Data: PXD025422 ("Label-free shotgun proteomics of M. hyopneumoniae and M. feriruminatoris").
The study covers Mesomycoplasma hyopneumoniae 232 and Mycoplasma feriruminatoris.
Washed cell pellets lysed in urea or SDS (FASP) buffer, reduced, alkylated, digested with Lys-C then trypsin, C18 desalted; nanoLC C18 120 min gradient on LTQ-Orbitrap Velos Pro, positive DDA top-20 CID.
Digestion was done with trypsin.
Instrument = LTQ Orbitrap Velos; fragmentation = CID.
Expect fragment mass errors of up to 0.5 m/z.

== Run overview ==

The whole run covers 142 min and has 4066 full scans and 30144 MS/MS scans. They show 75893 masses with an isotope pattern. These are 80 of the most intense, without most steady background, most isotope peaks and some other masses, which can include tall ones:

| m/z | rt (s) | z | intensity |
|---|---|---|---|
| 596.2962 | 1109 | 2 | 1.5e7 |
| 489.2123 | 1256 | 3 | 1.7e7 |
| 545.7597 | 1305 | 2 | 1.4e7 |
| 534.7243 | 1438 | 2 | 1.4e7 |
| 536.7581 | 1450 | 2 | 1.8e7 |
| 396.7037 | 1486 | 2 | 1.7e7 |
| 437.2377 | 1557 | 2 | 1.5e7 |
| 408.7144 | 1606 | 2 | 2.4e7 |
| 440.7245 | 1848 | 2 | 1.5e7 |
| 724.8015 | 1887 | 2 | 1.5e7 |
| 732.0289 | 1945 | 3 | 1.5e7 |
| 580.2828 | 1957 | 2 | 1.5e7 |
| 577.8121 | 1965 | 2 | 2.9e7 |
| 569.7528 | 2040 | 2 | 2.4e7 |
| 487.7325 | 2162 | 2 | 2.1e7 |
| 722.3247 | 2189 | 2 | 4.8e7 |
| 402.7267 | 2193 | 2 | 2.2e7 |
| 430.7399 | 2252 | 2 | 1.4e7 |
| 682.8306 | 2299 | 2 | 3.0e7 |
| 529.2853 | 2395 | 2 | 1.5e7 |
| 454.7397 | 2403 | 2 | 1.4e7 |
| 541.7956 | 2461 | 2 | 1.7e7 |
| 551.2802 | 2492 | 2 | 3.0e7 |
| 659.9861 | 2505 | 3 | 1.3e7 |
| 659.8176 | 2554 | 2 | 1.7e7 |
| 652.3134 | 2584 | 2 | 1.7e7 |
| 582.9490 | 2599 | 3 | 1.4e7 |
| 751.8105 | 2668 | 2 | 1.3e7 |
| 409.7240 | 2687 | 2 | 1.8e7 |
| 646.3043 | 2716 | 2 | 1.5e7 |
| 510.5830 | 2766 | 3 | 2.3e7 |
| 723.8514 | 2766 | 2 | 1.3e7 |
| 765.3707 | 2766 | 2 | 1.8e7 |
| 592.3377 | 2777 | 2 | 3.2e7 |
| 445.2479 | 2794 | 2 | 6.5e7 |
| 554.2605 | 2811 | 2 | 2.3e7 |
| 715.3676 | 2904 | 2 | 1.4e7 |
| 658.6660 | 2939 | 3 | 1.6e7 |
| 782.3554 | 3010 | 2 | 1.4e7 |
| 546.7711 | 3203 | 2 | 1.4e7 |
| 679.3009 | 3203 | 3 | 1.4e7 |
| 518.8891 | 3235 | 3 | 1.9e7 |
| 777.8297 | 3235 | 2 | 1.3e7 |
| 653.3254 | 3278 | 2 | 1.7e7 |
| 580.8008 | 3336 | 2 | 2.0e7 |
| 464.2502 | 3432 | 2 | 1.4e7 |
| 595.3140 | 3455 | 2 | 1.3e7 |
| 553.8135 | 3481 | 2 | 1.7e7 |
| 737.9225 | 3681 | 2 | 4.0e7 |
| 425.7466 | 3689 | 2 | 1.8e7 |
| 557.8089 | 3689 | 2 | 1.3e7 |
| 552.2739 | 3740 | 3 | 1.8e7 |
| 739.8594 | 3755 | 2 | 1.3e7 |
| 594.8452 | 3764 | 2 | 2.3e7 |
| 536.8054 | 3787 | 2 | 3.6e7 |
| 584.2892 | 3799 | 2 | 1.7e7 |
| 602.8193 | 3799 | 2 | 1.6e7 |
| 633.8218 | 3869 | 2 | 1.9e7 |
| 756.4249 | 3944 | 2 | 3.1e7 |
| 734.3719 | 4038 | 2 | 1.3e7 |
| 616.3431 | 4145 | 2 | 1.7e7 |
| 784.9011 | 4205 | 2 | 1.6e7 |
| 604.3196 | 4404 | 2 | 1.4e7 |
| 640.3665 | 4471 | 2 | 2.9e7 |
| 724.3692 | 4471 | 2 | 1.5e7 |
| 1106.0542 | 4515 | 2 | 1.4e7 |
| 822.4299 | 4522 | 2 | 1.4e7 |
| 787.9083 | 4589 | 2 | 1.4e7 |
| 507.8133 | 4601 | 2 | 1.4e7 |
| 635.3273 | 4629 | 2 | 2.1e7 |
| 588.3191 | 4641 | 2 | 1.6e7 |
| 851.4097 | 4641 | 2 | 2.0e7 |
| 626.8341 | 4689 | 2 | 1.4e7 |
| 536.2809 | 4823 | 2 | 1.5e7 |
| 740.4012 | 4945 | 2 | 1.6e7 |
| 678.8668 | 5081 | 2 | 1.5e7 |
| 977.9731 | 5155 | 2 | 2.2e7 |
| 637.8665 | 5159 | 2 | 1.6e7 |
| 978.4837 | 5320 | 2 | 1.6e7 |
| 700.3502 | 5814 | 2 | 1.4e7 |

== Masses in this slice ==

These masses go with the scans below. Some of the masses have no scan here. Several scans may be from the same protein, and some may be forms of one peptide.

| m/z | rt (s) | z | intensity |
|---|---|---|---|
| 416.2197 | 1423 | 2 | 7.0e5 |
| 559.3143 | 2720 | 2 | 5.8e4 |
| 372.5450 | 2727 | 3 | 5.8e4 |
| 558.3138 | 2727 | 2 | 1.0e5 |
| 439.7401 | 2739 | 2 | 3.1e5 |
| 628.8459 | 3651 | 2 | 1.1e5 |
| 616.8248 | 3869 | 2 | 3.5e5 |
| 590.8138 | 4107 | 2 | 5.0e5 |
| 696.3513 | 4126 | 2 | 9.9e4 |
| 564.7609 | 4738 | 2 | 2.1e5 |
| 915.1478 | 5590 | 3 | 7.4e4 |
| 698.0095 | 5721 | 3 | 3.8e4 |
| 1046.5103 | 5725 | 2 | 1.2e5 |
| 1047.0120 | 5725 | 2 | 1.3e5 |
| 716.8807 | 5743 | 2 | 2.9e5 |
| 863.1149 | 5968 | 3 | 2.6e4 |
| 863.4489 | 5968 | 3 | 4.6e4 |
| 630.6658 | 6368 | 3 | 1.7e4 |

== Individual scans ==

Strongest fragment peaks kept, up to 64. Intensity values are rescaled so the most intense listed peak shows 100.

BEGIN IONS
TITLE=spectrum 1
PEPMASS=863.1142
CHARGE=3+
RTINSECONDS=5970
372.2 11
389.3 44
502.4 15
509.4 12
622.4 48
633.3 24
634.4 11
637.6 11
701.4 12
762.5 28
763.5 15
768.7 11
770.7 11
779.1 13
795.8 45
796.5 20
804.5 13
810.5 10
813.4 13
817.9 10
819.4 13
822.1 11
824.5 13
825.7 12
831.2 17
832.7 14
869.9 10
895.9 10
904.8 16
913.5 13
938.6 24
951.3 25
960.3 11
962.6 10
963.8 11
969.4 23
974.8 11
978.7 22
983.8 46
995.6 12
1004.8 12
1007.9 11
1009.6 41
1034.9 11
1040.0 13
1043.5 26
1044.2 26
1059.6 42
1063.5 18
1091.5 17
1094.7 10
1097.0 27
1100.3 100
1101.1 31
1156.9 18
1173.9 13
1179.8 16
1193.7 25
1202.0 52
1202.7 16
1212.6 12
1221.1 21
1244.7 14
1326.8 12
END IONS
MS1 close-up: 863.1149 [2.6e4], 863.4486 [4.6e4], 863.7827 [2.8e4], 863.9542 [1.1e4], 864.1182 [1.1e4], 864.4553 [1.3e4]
Interpreted peaks: 372.2 is y3-NH3+, 389.3 is y3+, 502.4 is y4+, 509.4 is b5+, 622.4 is b6+, 633.3 is y5+, 634.4 is y5+ iso1, 762.5 is y6+ or b8-H2O+, 804.5 is b16-H2O++, 813.4 is b16++, 869.9 is b17++, 913.5 is b18++, 962.6 is y8+, 983.8 is y18++, 995.6 is b10+, 1040.0 is y19++, 1043.5 is b20++, 1063.5 is y9+, 1094.7 is b11+, 1100.3 is b21++, 1193.7 is b12+, 1202.0 is y22++, 1221.1 is b23++
Top hit: GQPILIGTSQVVDSETLSEMLNQK - firm
Protein: Protein translocase subunit SecA (secA, Q601A7, Mesomycoplasma hyopneumoniae)

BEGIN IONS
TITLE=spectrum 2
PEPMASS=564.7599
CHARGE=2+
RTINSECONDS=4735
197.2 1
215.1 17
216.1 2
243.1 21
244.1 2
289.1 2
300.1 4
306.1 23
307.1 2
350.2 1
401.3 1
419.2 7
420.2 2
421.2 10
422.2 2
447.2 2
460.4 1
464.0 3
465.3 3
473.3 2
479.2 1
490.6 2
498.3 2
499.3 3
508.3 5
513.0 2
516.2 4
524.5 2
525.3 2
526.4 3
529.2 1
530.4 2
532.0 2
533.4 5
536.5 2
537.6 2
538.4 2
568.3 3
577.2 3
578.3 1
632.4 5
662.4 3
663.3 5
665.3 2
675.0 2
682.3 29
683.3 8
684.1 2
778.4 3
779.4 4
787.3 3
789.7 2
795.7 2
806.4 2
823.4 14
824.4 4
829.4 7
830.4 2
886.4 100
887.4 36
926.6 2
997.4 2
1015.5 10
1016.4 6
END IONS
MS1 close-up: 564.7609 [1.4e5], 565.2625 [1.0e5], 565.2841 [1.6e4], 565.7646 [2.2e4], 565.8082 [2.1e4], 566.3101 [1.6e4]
Interpreted peaks: 215.1 is a2+, 243.1 is b2+, 300.1 is b3+, 306.1 is y2+, 419.2 is a4+, 421.2 is y3+, 422.2 is y3+ iso1, 447.2 is b4+, 508.3 is y8++, 533.4 is a5+, 568.3 is y4+, 682.3 is y5+, 683.3 is y5+ iso1, 823.4 is b7+, 824.4 is b7+ iso1, 829.4 is y6+, 830.4 is y6+ iso1, 886.4 is y7+, 887.4 is y7+ iso1, 1015.5 is y8+, 1016.4 is y8+ iso1
Top hit: IEGFNFDMR - firm
Protein: Protein translocase subunit SecA (secA, Q601A7, Mesomycoplasma hyopneumoniae)

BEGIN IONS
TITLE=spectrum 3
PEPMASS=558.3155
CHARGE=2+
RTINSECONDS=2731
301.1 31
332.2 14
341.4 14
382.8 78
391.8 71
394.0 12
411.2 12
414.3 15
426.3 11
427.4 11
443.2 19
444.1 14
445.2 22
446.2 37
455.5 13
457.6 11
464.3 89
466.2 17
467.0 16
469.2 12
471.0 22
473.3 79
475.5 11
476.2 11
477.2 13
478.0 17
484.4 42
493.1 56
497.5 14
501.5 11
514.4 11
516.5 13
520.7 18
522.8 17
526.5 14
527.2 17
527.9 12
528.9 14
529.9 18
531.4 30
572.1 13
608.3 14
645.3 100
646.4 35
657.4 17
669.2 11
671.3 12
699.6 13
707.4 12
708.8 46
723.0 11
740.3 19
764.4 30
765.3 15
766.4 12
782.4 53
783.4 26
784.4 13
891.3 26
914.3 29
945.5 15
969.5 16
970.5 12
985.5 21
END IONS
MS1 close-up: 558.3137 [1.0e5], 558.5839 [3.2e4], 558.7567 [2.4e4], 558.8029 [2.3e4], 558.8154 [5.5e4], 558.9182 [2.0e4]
Interpreted peaks: 332.2 is y3+, 391.8 is y7++, 443.2 is a4+, 445.2 is y4+, 471.0 is b4+, 473.3 is y8++, 529.9 is y9++, 572.1 is b5+, 645.3 is y6+, 646.4 is y6+ iso1, 671.3 is b6+, 782.4 is y7+, 783.4 is y7+ iso1, 945.5 is y8+, 969.5 is b9+, 970.5 is b9+ iso1
Top hit: GLYHTVLNAK - good
Protein: Protein translocase subunit SecA (secA, Q601A7, Mesomycoplasma hyopneumoniae)

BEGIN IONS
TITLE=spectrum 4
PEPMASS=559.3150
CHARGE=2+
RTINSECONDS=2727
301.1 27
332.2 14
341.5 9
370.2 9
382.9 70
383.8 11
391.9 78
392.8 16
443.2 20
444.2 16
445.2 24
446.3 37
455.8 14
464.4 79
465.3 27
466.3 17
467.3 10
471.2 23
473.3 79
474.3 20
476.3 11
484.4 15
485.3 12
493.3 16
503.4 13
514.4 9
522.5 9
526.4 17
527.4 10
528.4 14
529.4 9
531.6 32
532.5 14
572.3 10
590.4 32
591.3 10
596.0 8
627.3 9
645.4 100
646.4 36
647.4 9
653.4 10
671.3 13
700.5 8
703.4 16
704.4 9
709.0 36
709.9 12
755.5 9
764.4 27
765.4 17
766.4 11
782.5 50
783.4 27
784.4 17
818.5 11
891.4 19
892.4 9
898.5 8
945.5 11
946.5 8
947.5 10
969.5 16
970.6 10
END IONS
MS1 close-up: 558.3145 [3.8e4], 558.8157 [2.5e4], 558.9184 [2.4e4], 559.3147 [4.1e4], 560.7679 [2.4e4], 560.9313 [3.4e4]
Interpreted peaks: 332.2 is y3+, 391.9 is y7++, 443.2 is a4+, 445.2 is y4+, 471.2 is b4+, 473.3 is y8++, 572.3 is b5+, 627.3 is y6-H2O+, 645.4 is y6+, 646.4 is y6+ iso1, 653.4 is b6-H2O+, 671.3 is b6+, 764.4 is y7-H2O+, 782.5 is y7+, 783.4 is y7+ iso1, 898.5 is b8+, 945.5 is y8+, 946.5 is y8+ iso1, 969.5 is b9+, 970.6 is b9+ iso1
Top hit: GLYHTVLNAK as its M+2 isotope - firm
Protein: Protein translocase subunit SecA (secA, Q601A7, Mesomycoplasma hyopneumoniae)

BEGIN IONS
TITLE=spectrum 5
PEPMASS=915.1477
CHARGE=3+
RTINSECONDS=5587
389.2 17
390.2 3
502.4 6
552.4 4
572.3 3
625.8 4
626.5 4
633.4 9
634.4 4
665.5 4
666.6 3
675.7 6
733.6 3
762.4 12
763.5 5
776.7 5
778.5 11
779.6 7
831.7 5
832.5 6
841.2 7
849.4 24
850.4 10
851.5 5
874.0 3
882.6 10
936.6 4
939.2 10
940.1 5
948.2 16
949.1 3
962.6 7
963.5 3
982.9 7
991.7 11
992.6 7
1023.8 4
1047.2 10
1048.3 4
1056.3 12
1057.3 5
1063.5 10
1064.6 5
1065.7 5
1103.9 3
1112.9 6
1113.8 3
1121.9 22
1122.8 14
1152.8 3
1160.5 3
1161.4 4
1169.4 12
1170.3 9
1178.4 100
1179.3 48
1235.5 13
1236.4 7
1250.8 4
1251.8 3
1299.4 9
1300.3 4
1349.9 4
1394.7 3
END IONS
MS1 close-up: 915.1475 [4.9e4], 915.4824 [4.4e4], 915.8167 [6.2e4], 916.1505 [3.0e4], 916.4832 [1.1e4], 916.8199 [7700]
Against scan 1, this peptide measures about 156.10 Da heavier. The peaks in common include that scan's y3+, y4+, y5+, y8+ and y9+. Moved by the same mass, divided by the ion's charge: scan 1's b5+ to 665.5 (b6+ here), b6+ to 778.5 (b7+ here), b11+ to 1250.8 (b12+ here), b12+ to 1349.9 (b13+ here), b17++ to 948.2 (b18++ here).
Interpreted peaks: 389.2 is y3+, 390.2 is y3+ iso1, 502.4 is y4+, 552.4 is b5+, 625.8 is b12++, 633.4 is y5+, 634.4 is y5+ iso1, 665.5 is b6+, 675.7 is b13++, 762.4 is y6+, 763.5 is y6+ iso1, 776.7 is b15++, 778.5 is b7+, 779.6 is b7+ iso1, 841.2 is b16++, 849.4 is y7+, 850.4 is y7+ iso1, 882.6 is b17-H2O++, 936.6 is b9+, 939.2 is b18-H2O++, 948.2 is b18++, 962.6 is y8+, 963.5 is y8+ iso1, 991.7 is b19++, 1047.2 is b20-H2O++, 1056.3 is b20++, 1063.5 is y9+, 1064.6 is y9+ iso1, 1121.9 is b21++, 1169.4 is b22-H2O++ or b22-NH3++, 1178.4 is b22++, 1235.5 is b23++, 1250.8 is b12+, 1251.8 is b12+ iso1, 1299.4 is b24++, 1349.9 is b13+, 1394.7 is y12+
Top hit: RGQPILIGTSQVVDSETLSEMLNQK - firm
Protein: Protein translocase subunit SecA (secA, Q601A7, Mesomycoplasma hyopneumoniae)

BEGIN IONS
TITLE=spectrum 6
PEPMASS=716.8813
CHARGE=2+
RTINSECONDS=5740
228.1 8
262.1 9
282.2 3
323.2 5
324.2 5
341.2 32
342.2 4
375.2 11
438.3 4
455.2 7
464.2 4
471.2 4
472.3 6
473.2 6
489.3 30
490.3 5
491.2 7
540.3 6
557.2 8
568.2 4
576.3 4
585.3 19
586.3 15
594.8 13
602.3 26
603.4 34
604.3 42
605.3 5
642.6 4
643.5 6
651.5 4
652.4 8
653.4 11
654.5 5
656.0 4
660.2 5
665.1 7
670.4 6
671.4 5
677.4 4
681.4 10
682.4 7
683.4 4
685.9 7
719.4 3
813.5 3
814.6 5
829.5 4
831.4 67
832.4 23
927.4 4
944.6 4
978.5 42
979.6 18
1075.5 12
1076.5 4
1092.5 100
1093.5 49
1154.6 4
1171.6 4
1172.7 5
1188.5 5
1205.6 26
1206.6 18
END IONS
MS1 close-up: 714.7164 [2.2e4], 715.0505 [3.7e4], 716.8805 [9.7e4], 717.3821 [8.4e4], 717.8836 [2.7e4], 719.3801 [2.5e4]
Interpreted peaks: 228.1 is b2+, 262.1 is y2+, 323.2 is b3-H2O+, 341.2 is b3+, 375.2 is y3+, 438.3 is b4-NH3+, 455.2 is b4+, 471.2 is y4-H2O+, 472.3 is y4-NH3+, 489.3 is y4+, 490.3 is y4+ iso1, 585.3 is b5-NH3+, 602.3 is b5+, 603.4 is y10++, 604.3 is y5+, 605.3 is y5+ iso1, 813.5 is y7-H2O+, 829.5 is b7+, 831.4 is y7+, 832.4 is y7+ iso1, 927.4 is b8-NH3+, 944.6 is b8+, 978.5 is y8+, 979.6 is y8+ iso1, 1075.5 is y9-NH3+, 1076.5 is y9-NH3+ iso1, 1092.5 is y9+, 1093.5 is y9+ iso1, 1154.6 is b10-NH3+, 1171.6 is b10+, 1188.5 is y10-NH3+, 1205.6 is y10+, 1206.6 is y10+ iso1
Top hit: NLINFLNDNLSR - firm
Protein: Protein translocase subunit SecA (secA, Q601A7, Mesomycoplasma hyopneumoniae)

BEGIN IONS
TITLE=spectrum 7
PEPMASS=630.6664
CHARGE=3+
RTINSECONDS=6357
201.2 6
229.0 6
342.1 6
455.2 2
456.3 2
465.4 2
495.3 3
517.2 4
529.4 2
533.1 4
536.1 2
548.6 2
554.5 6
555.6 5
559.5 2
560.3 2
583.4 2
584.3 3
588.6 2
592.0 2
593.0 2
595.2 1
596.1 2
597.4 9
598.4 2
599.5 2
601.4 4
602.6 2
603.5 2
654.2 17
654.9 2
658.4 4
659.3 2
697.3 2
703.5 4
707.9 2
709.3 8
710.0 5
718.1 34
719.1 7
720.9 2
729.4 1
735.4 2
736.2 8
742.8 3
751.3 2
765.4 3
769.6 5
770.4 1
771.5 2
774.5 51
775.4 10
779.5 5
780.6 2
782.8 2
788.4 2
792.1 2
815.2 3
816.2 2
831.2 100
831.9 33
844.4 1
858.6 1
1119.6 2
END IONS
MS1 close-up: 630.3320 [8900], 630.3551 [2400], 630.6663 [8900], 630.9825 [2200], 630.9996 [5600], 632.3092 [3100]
Interpreted peaks: 201.2 is a2+, 229.0 is b2+, 342.1 is b3+, 597.4 is y9++, 601.4 is b10++, 654.2 is y10++, 709.3 is y11-H2O++ or y11-NH3++, 718.1 is y11++, 765.4 is y12-H2O++, 774.5 is y12++, 831.2 is y13++
Top hit: DILLQIENFDHYIQK as its M+1 isotope - firm
Protein: Protein translocase subunit SecA (secA, Q601A7, Mesomycoplasma hyopneumoniae)

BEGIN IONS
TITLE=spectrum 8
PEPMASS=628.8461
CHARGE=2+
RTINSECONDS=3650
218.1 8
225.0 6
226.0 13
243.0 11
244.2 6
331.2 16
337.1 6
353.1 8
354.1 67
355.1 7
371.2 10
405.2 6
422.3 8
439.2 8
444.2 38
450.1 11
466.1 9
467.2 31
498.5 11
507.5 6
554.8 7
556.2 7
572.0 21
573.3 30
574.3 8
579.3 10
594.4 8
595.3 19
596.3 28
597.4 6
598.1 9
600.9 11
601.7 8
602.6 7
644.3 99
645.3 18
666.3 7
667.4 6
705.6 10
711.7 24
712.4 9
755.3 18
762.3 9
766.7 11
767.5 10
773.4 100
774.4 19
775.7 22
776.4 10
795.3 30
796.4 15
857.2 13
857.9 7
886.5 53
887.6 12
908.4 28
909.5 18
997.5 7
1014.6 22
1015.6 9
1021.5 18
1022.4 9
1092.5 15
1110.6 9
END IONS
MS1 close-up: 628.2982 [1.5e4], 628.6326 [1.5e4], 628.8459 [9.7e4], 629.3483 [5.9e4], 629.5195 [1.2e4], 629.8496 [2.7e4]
Interpreted peaks: 218.1 is y2+, 225.0 is b2-H2O+, 226.0 is b2-NH3+, 243.0 is b2+, 331.2 is y3+, 353.1 is b3-H2O+, 354.1 is b3-NH3+, 355.1 is b3-NH3+ iso1, 371.2 is b3+, 444.2 is y4+, 466.1 is b4-H2O+, 467.2 is b4-NH3+, 573.3 is y5+, 574.3 is y5+ iso1, 595.3 is b5-H2O+, 596.3 is b5-NH3+, 597.4 is b5-NH3+ iso1, 644.3 is y6+, 645.3 is y6+ iso1, 666.3 is b6-H2O+, 773.4 is y7+, 774.4 is y7+ iso1, 795.3 is b7-H2O+, 796.4 is b7-H2O+ iso1, 886.5 is y8+, 887.6 is y8+ iso1, 908.4 is b8-H2O+, 909.5 is b8-H2O+ iso1, 997.5 is y9-NH3+, 1014.6 is y9+, 1015.6 is y9+ iso1, 1021.5 is b9-H2O+, 1092.5 is b10-H2O+, 1110.6 is b10+ or y10-H2O+
Top hit: QNQLEAEIIAK - firm
Protein: Protein translocase subunit SecA (secA, Q601A7, Mesomycoplasma hyopneumoniae)

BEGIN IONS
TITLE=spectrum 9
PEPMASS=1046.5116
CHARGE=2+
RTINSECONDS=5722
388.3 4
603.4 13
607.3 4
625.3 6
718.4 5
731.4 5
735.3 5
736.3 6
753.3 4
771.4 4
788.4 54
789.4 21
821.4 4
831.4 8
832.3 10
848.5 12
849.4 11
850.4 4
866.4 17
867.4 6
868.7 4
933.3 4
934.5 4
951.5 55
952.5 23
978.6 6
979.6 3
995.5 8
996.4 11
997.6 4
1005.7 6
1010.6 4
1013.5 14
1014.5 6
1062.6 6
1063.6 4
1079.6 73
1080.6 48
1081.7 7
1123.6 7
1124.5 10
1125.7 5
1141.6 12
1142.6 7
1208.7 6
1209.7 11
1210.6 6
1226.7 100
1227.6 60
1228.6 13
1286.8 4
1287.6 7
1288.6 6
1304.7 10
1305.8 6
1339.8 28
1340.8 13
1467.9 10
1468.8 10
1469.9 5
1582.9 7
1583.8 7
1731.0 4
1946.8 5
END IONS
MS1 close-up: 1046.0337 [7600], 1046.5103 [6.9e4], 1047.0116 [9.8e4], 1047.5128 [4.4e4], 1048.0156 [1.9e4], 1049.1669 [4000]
Interpreted peaks: 388.3 is y4+, 603.4 is y6+, 607.3 is b5-H2O+, 625.3 is b5+, 731.4 is y7+, 735.3 is b6-H2O+, 736.3 is b6-NH3+, 753.3 is b6+, 771.4 is y8-NH3+, 788.4 is y8+, 789.4 is y8+ iso1, 848.5 is b7-H2O+, 866.4 is b7+, 867.4 is b7+ iso1, 934.5 is y9-NH3+, 951.5 is y9+, 952.5 is y9+ iso1, 995.5 is b8-H2O+, 996.4 is b8-NH3+, 997.6 is b8-NH3+ iso1, 1005.7 is y10-NH3+, 1013.5 is b8+, 1014.5 is b8+ iso1, 1062.6 is y11-NH3+, 1063.6 is y11-NH3+ iso1, 1079.6 is y11+, 1080.6 is y11+ iso1, 1123.6 is b10-H2O+, 1124.5 is b10-NH3+, 1141.6 is b10+, 1142.6 is b10+ iso1, 1208.7 is y12-H2O+, 1209.7 is y12-NH3+, 1210.6 is y12-NH3+ iso1, 1226.7 is y12+, 1227.6 is y12+ iso1, 1286.8 is b11-H2O+, 1287.6 is b11-NH3+, 1288.6 is b11-NH3+ iso1, 1304.7 is b11+, 1305.8 is b11+ iso1, 1339.8 is y13+, 1340.8 is y13+ iso1, 1467.9 is y14+, 1468.8 is y14+ iso1, 1582.9 is y15+, 1583.8 is y15+ iso1
Top hit: FTNFDQIFGAYGQTNGAIK - firm
Protein: Protein translocase subunit SecA (secA, Q601A7, Mesomycoplasma hyopneumoniae)

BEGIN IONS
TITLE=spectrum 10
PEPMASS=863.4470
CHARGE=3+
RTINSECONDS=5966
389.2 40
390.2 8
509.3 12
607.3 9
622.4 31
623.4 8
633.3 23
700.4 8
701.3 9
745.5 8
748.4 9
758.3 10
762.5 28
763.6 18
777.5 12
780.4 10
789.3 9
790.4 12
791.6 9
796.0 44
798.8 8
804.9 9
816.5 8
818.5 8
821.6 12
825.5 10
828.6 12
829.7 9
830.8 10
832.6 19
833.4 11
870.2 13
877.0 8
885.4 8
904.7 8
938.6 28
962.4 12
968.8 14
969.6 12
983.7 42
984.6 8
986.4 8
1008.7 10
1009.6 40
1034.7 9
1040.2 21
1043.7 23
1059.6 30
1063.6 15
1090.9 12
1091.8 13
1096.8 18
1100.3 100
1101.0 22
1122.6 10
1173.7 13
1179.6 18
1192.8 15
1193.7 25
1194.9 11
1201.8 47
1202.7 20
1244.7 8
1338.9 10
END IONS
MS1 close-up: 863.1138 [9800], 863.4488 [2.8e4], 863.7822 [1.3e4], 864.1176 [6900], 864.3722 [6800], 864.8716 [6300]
Interpreted peaks: 389.2 is y3+, 390.2 is y3+ iso1, 509.3 is b5+, 622.4 is b6+, 623.4 is b6+ iso1, 633.3 is y5+, 762.5 is y6+ or b8-H2O+, 780.4 is b8+, 870.2 is b17++, 904.7 is y16++ or b18-H2O++, 962.4 is y8+, 983.7 is y18++, 1034.7 is b20-H2O++, 1040.2 is y19++, 1043.7 is b20++, 1063.6 is y9+, 1096.8 is y20++, 1100.3 is b21++, 1192.8 is y22-H2O++ or y10+, 1193.7 is b12+, 1194.9 is b12+ iso1, 1201.8 is y22++
Top hit: GQPILIGTSQVVDSETLSEMLNQK as its M+1 isotope - firm
Protein: Protein translocase subunit SecA (secA, Q601A7, Mesomycoplasma hyopneumoniae)

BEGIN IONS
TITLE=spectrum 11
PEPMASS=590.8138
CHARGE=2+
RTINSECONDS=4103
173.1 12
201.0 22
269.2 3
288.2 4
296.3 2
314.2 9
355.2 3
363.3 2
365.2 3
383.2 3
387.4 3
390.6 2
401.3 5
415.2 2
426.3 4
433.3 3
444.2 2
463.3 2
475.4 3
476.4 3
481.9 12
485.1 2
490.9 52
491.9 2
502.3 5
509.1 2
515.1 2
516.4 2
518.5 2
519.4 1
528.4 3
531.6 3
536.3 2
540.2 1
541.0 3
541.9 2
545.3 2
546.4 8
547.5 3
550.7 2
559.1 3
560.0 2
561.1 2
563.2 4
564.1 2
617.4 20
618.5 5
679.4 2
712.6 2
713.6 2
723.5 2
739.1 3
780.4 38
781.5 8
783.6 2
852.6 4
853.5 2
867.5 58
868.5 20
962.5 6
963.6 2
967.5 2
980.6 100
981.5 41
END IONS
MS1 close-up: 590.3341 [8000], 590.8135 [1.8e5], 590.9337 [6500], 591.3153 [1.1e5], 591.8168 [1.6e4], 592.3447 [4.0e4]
Interpreted peaks: 173.1 is a2+, 201.0 is b2+, 288.2 is y2+, 296.3 is b3-H2O+, 314.2 is b3+, 383.2 is b4-H2O+, 387.4 is y3+, 401.3 is b4+, 481.9 is y8-H2O++, 490.9 is y8++, 502.3 is y4+, 546.4 is b5-H2O+, 547.5 is b5-H2O+ iso1, 617.4 is y5+, 618.5 is y5+ iso1, 679.4 is b6+, 780.4 is y6+, 781.5 is y6+ iso1, 867.5 is y7+, 868.5 is y7+ iso1, 962.5 is y8-H2O+, 963.6 is y8-H2O+ iso1, 980.6 is y8+, 981.5 is y8+ iso1
Top hit: TVLSYDDVIR - firm
Protein: Protein translocase subunit SecA (secA, Q601A7, Mesomycoplasma hyopneumoniae)

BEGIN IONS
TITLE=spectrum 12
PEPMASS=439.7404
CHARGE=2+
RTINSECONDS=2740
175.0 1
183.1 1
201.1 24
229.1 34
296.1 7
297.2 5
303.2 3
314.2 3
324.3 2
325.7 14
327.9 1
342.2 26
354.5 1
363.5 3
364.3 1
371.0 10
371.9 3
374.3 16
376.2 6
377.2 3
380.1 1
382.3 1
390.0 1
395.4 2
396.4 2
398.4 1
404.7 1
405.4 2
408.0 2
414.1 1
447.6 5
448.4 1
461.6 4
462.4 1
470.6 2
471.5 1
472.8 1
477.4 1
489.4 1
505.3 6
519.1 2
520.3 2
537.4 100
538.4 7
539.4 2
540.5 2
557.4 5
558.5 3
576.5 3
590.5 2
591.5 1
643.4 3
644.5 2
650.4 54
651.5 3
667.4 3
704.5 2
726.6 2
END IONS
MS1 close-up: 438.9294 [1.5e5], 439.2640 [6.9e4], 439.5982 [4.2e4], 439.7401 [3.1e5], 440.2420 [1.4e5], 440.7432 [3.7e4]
Interpreted peaks: 201.1 is a2+, 229.1 is b2+, 303.2 is y2+, 314.2 is a3+, 325.7 is y5++, 342.2 is b3+, 374.3 is y3+, 505.3 is b4+, 520.3 is y4-NH3+, 537.4 is y4+, 538.4 is y4+ iso1, 576.5 is b5+, 650.4 is y5+, 651.5 is y5+ iso1, 704.5 is b6+
Top hit: DLIYAQR - firm
Protein: Protein translocase subunit SecA (secA, Q601A7, Mesomycoplasma hyopneumoniae)

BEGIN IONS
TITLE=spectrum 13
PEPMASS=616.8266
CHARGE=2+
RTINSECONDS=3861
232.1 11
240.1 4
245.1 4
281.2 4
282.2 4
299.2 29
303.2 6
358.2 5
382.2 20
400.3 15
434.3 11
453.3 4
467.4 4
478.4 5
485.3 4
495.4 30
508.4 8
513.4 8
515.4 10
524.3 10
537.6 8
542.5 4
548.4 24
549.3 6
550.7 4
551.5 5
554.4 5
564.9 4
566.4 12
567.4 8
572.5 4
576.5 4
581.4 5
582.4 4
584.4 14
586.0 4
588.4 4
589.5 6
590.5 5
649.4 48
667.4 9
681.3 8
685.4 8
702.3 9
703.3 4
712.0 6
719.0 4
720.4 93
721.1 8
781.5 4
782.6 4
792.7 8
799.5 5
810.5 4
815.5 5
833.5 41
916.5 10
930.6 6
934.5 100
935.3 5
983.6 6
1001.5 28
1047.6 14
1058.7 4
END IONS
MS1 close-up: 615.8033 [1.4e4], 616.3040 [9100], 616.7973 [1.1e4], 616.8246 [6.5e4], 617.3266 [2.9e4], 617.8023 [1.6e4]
Interpreted peaks: 232.1 is y2+, 281.2 is b3-H2O+, 299.2 is b3+, 303.2 is y3+, 382.2 is b4-H2O+, 400.3 is b4+, 434.3 is y4+, 485.3 is a5+, 495.4 is b5-H2O+, 513.4 is b5+, 515.4 is y10-H2O++, 524.3 is y10++, 548.4 is y5+, 549.3 is y5+ iso1, 566.4 is b6-H2O+, 584.4 is b6+, 649.4 is y6+, 667.4 is b7-H2O+, 685.4 is b7+, 702.3 is y7-H2O+, 720.4 is y7+, 781.5 is b8-H2O+, 782.6 is b8-NH3+, 799.5 is b8+, 815.5 is y8-H2O+, 833.5 is y8+, 916.5 is y9-H2O+, 930.6 is b9+, 934.5 is y9+, 983.6 is b10-H2O+, 1001.5 is b10+, 1047.6 is y10+, 1058.7 is b11+
Top hit: NAITIATNMAGR - firm
Protein: Protein translocase subunit SecA (secA, Q601A7, Mesomycoplasma hyopneumoniae)

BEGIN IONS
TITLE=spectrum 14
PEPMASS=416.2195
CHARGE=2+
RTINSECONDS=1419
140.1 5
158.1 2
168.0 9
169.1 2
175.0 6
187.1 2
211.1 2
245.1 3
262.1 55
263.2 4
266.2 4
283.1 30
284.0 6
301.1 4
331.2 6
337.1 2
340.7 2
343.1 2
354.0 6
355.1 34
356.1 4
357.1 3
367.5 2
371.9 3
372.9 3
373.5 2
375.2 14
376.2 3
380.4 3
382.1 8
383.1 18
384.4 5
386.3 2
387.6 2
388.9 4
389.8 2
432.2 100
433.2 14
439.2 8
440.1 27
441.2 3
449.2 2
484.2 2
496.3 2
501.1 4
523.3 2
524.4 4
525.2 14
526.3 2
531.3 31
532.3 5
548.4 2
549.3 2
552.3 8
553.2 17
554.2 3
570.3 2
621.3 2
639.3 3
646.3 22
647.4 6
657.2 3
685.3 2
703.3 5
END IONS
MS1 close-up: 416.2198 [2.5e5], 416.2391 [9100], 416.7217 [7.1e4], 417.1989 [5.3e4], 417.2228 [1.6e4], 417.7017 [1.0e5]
Interpreted peaks: 168.0 is b2-H2O+, 175.0 is y1+, 245.1 is y2-NH3+, 262.1 is y2+, 283.1 is b3-H2O+, 301.1 is b3+, 375.2 is y3+, 376.2 is y3+ iso1, 382.1 is b4-H2O+, 383.1 is b4-NH3+, 432.2 is y4+, 433.2 is y4+ iso1, 439.2 is b5-H2O+, 440.1 is b5-NH3+, 441.2 is b5-NH3+ iso1, 531.3 is y5+, 532.3 is y5+ iso1, 552.3 is b6-H2O+, 553.2 is b6-NH3+, 554.2 is b6-NH3+ iso1, 570.3 is b6+, 639.3 is b7-H2O+, 646.3 is y6+, 647.4 is y6+ iso1, 657.2 is b7+, 685.3 is y7-H2O+, 703.3 is y7+
Top hit: QGDVGISR - firm
Protein: Protein translocase subunit SecA (secA, Q601A7, Mesomycoplasma hyopneumoniae)

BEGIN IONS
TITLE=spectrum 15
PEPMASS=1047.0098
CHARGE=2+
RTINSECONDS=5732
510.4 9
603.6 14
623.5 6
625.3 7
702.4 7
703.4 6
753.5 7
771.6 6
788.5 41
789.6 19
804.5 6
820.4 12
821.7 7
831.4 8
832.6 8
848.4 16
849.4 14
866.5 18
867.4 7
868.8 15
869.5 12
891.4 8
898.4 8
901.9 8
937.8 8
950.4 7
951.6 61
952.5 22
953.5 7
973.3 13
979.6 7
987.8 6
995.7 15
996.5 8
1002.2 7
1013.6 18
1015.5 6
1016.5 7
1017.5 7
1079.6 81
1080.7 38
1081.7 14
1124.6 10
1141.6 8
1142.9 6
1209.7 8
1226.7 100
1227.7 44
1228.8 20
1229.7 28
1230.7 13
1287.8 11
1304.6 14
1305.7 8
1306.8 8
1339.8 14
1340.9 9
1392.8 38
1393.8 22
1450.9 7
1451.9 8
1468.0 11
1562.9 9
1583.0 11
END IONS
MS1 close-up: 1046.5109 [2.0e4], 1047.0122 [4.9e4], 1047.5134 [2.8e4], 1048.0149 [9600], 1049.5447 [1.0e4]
Interpreted peaks: 510.4 is b4+, 603.6 is y6+, 625.3 is b5+, 753.5 is b6+, 771.6 is y8-NH3+, 788.5 is y8+, 789.6 is y8+ iso1, 848.4 is b7-H2O+, 866.5 is b7+, 867.4 is b7+ iso1, 951.6 is y9+, 952.5 is y9+ iso1, 973.3 is y18++, 1013.6 is b8+, 1079.6 is y11+, 1080.7 is y11+ iso1, 1124.6 is b10-NH3+, 1141.6 is b10+, 1209.7 is y12-NH3+, 1226.7 is y12+, 1227.7 is y12+ iso1, 1304.6 is b11+, 1305.7 is b11+ iso1, 1339.8 is y13+, 1340.9 is y13+ iso1, 1450.9 is y14-NH3+, 1468.0 is y14+
Top hit: FTNFDQIFGAYGQTNGAIK as its M+1 isotope - firm
Protein: Protein translocase subunit SecA (secA, Q601A7, Mesomycoplasma hyopneumoniae)

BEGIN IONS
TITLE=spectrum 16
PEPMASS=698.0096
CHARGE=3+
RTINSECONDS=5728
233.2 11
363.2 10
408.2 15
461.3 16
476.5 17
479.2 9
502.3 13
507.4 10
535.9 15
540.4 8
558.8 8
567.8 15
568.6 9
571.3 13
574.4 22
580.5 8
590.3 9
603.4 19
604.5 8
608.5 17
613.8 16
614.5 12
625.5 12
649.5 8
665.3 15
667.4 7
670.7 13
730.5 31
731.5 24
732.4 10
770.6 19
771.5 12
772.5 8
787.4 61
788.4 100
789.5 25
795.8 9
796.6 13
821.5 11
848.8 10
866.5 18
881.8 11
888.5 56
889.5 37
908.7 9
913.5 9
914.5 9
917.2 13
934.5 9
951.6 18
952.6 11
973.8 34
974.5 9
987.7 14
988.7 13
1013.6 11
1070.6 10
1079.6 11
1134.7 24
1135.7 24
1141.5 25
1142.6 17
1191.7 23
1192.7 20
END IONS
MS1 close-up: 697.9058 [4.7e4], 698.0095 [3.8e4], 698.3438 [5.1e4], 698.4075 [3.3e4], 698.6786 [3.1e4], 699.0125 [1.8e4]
Same neutral mass as scan 9, at another charge and at about the same time. Recurring here: that scan's b5+, b7+, b8+, b10+, y6+, y8+, y9+ and y11+.
Interpreted peaks: 363.2 is b3+, 476.5 is y9++, 502.3 is y5+, 535.9 is b9++, 540.4 is y11++, 571.3 is b10++, 603.4 is y6+, 604.5 is y6+ iso1, 613.8 is y12++, 625.5 is b5+, 670.7 is y13++, 770.6 is y8-H2O+, 771.5 is y8-H2O+ iso1, 788.4 is y8+, 789.5 is y8+ iso1, 795.8 is b14++, 866.5 is b7+, 881.8 is b16++, 917.2 is b17++, 951.6 is y9+, 952.6 is y9+ iso1, 973.8 is b18++, 1013.6 is b8+, 1070.6 is b9+, 1079.6 is y11+, 1141.5 is b10+, 1142.6 is b10+ iso1
Top hit: FTNFDQIFGAYGQTNGAIK - firm
Protein: Protein translocase subunit SecA (secA, Q601A7, Mesomycoplasma hyopneumoniae)

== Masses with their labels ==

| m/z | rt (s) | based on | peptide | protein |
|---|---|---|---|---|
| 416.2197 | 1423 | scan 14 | QGDVGISR | secA |
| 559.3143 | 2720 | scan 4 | GLYHTVLNAK as its M+2 isotope | secA |
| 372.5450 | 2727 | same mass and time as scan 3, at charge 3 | GLYHTVLNAK | secA |
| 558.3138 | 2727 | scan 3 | GLYHTVLNAK | secA |
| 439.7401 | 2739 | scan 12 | DLIYAQR | secA |
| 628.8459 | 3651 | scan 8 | QNQLEAEIIAK | secA |
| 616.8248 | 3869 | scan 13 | NAITIATNMAGR | secA |
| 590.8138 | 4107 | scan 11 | TVLSYDDVIR | secA |
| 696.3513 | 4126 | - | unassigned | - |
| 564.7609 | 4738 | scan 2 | IEGFNFDMR | secA |
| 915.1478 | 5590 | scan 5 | RGQPILIGTSQVVDSETLSEMLNQK | secA |
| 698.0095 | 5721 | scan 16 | FTNFDQIFGAYGQTNGAIK | secA |
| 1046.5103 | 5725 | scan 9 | FTNFDQIFGAYGQTNGAIK | secA |
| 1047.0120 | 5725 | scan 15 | FTNFDQIFGAYGQTNGAIK as its M+1 isotope | secA |
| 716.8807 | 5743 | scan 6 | NLINFLNDNLSR | secA |
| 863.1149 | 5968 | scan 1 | GQPILIGTSQVVDSETLSEMLNQK | secA |
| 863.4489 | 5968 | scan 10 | GQPILIGTSQVVDSETLSEMLNQK as its M+1 isotope | secA |
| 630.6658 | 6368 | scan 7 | DILLQIENFDHYIQK as its M+1 isotope | secA |

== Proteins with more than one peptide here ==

- Scans 1, 2, 3, 4, 5, 6, 7, 8, 9, 10, 11, 12, 13, 14, 15 and 16: 12 peptides of Protein translocase subunit SecA (secA, Q601A7, Mesomycoplasma hyopneumoniae). These scans cover residues 425-470, 475-486, 526-533, 546-564, 579-587, 589-598, 602-623 and 649-660 of its 983 residues.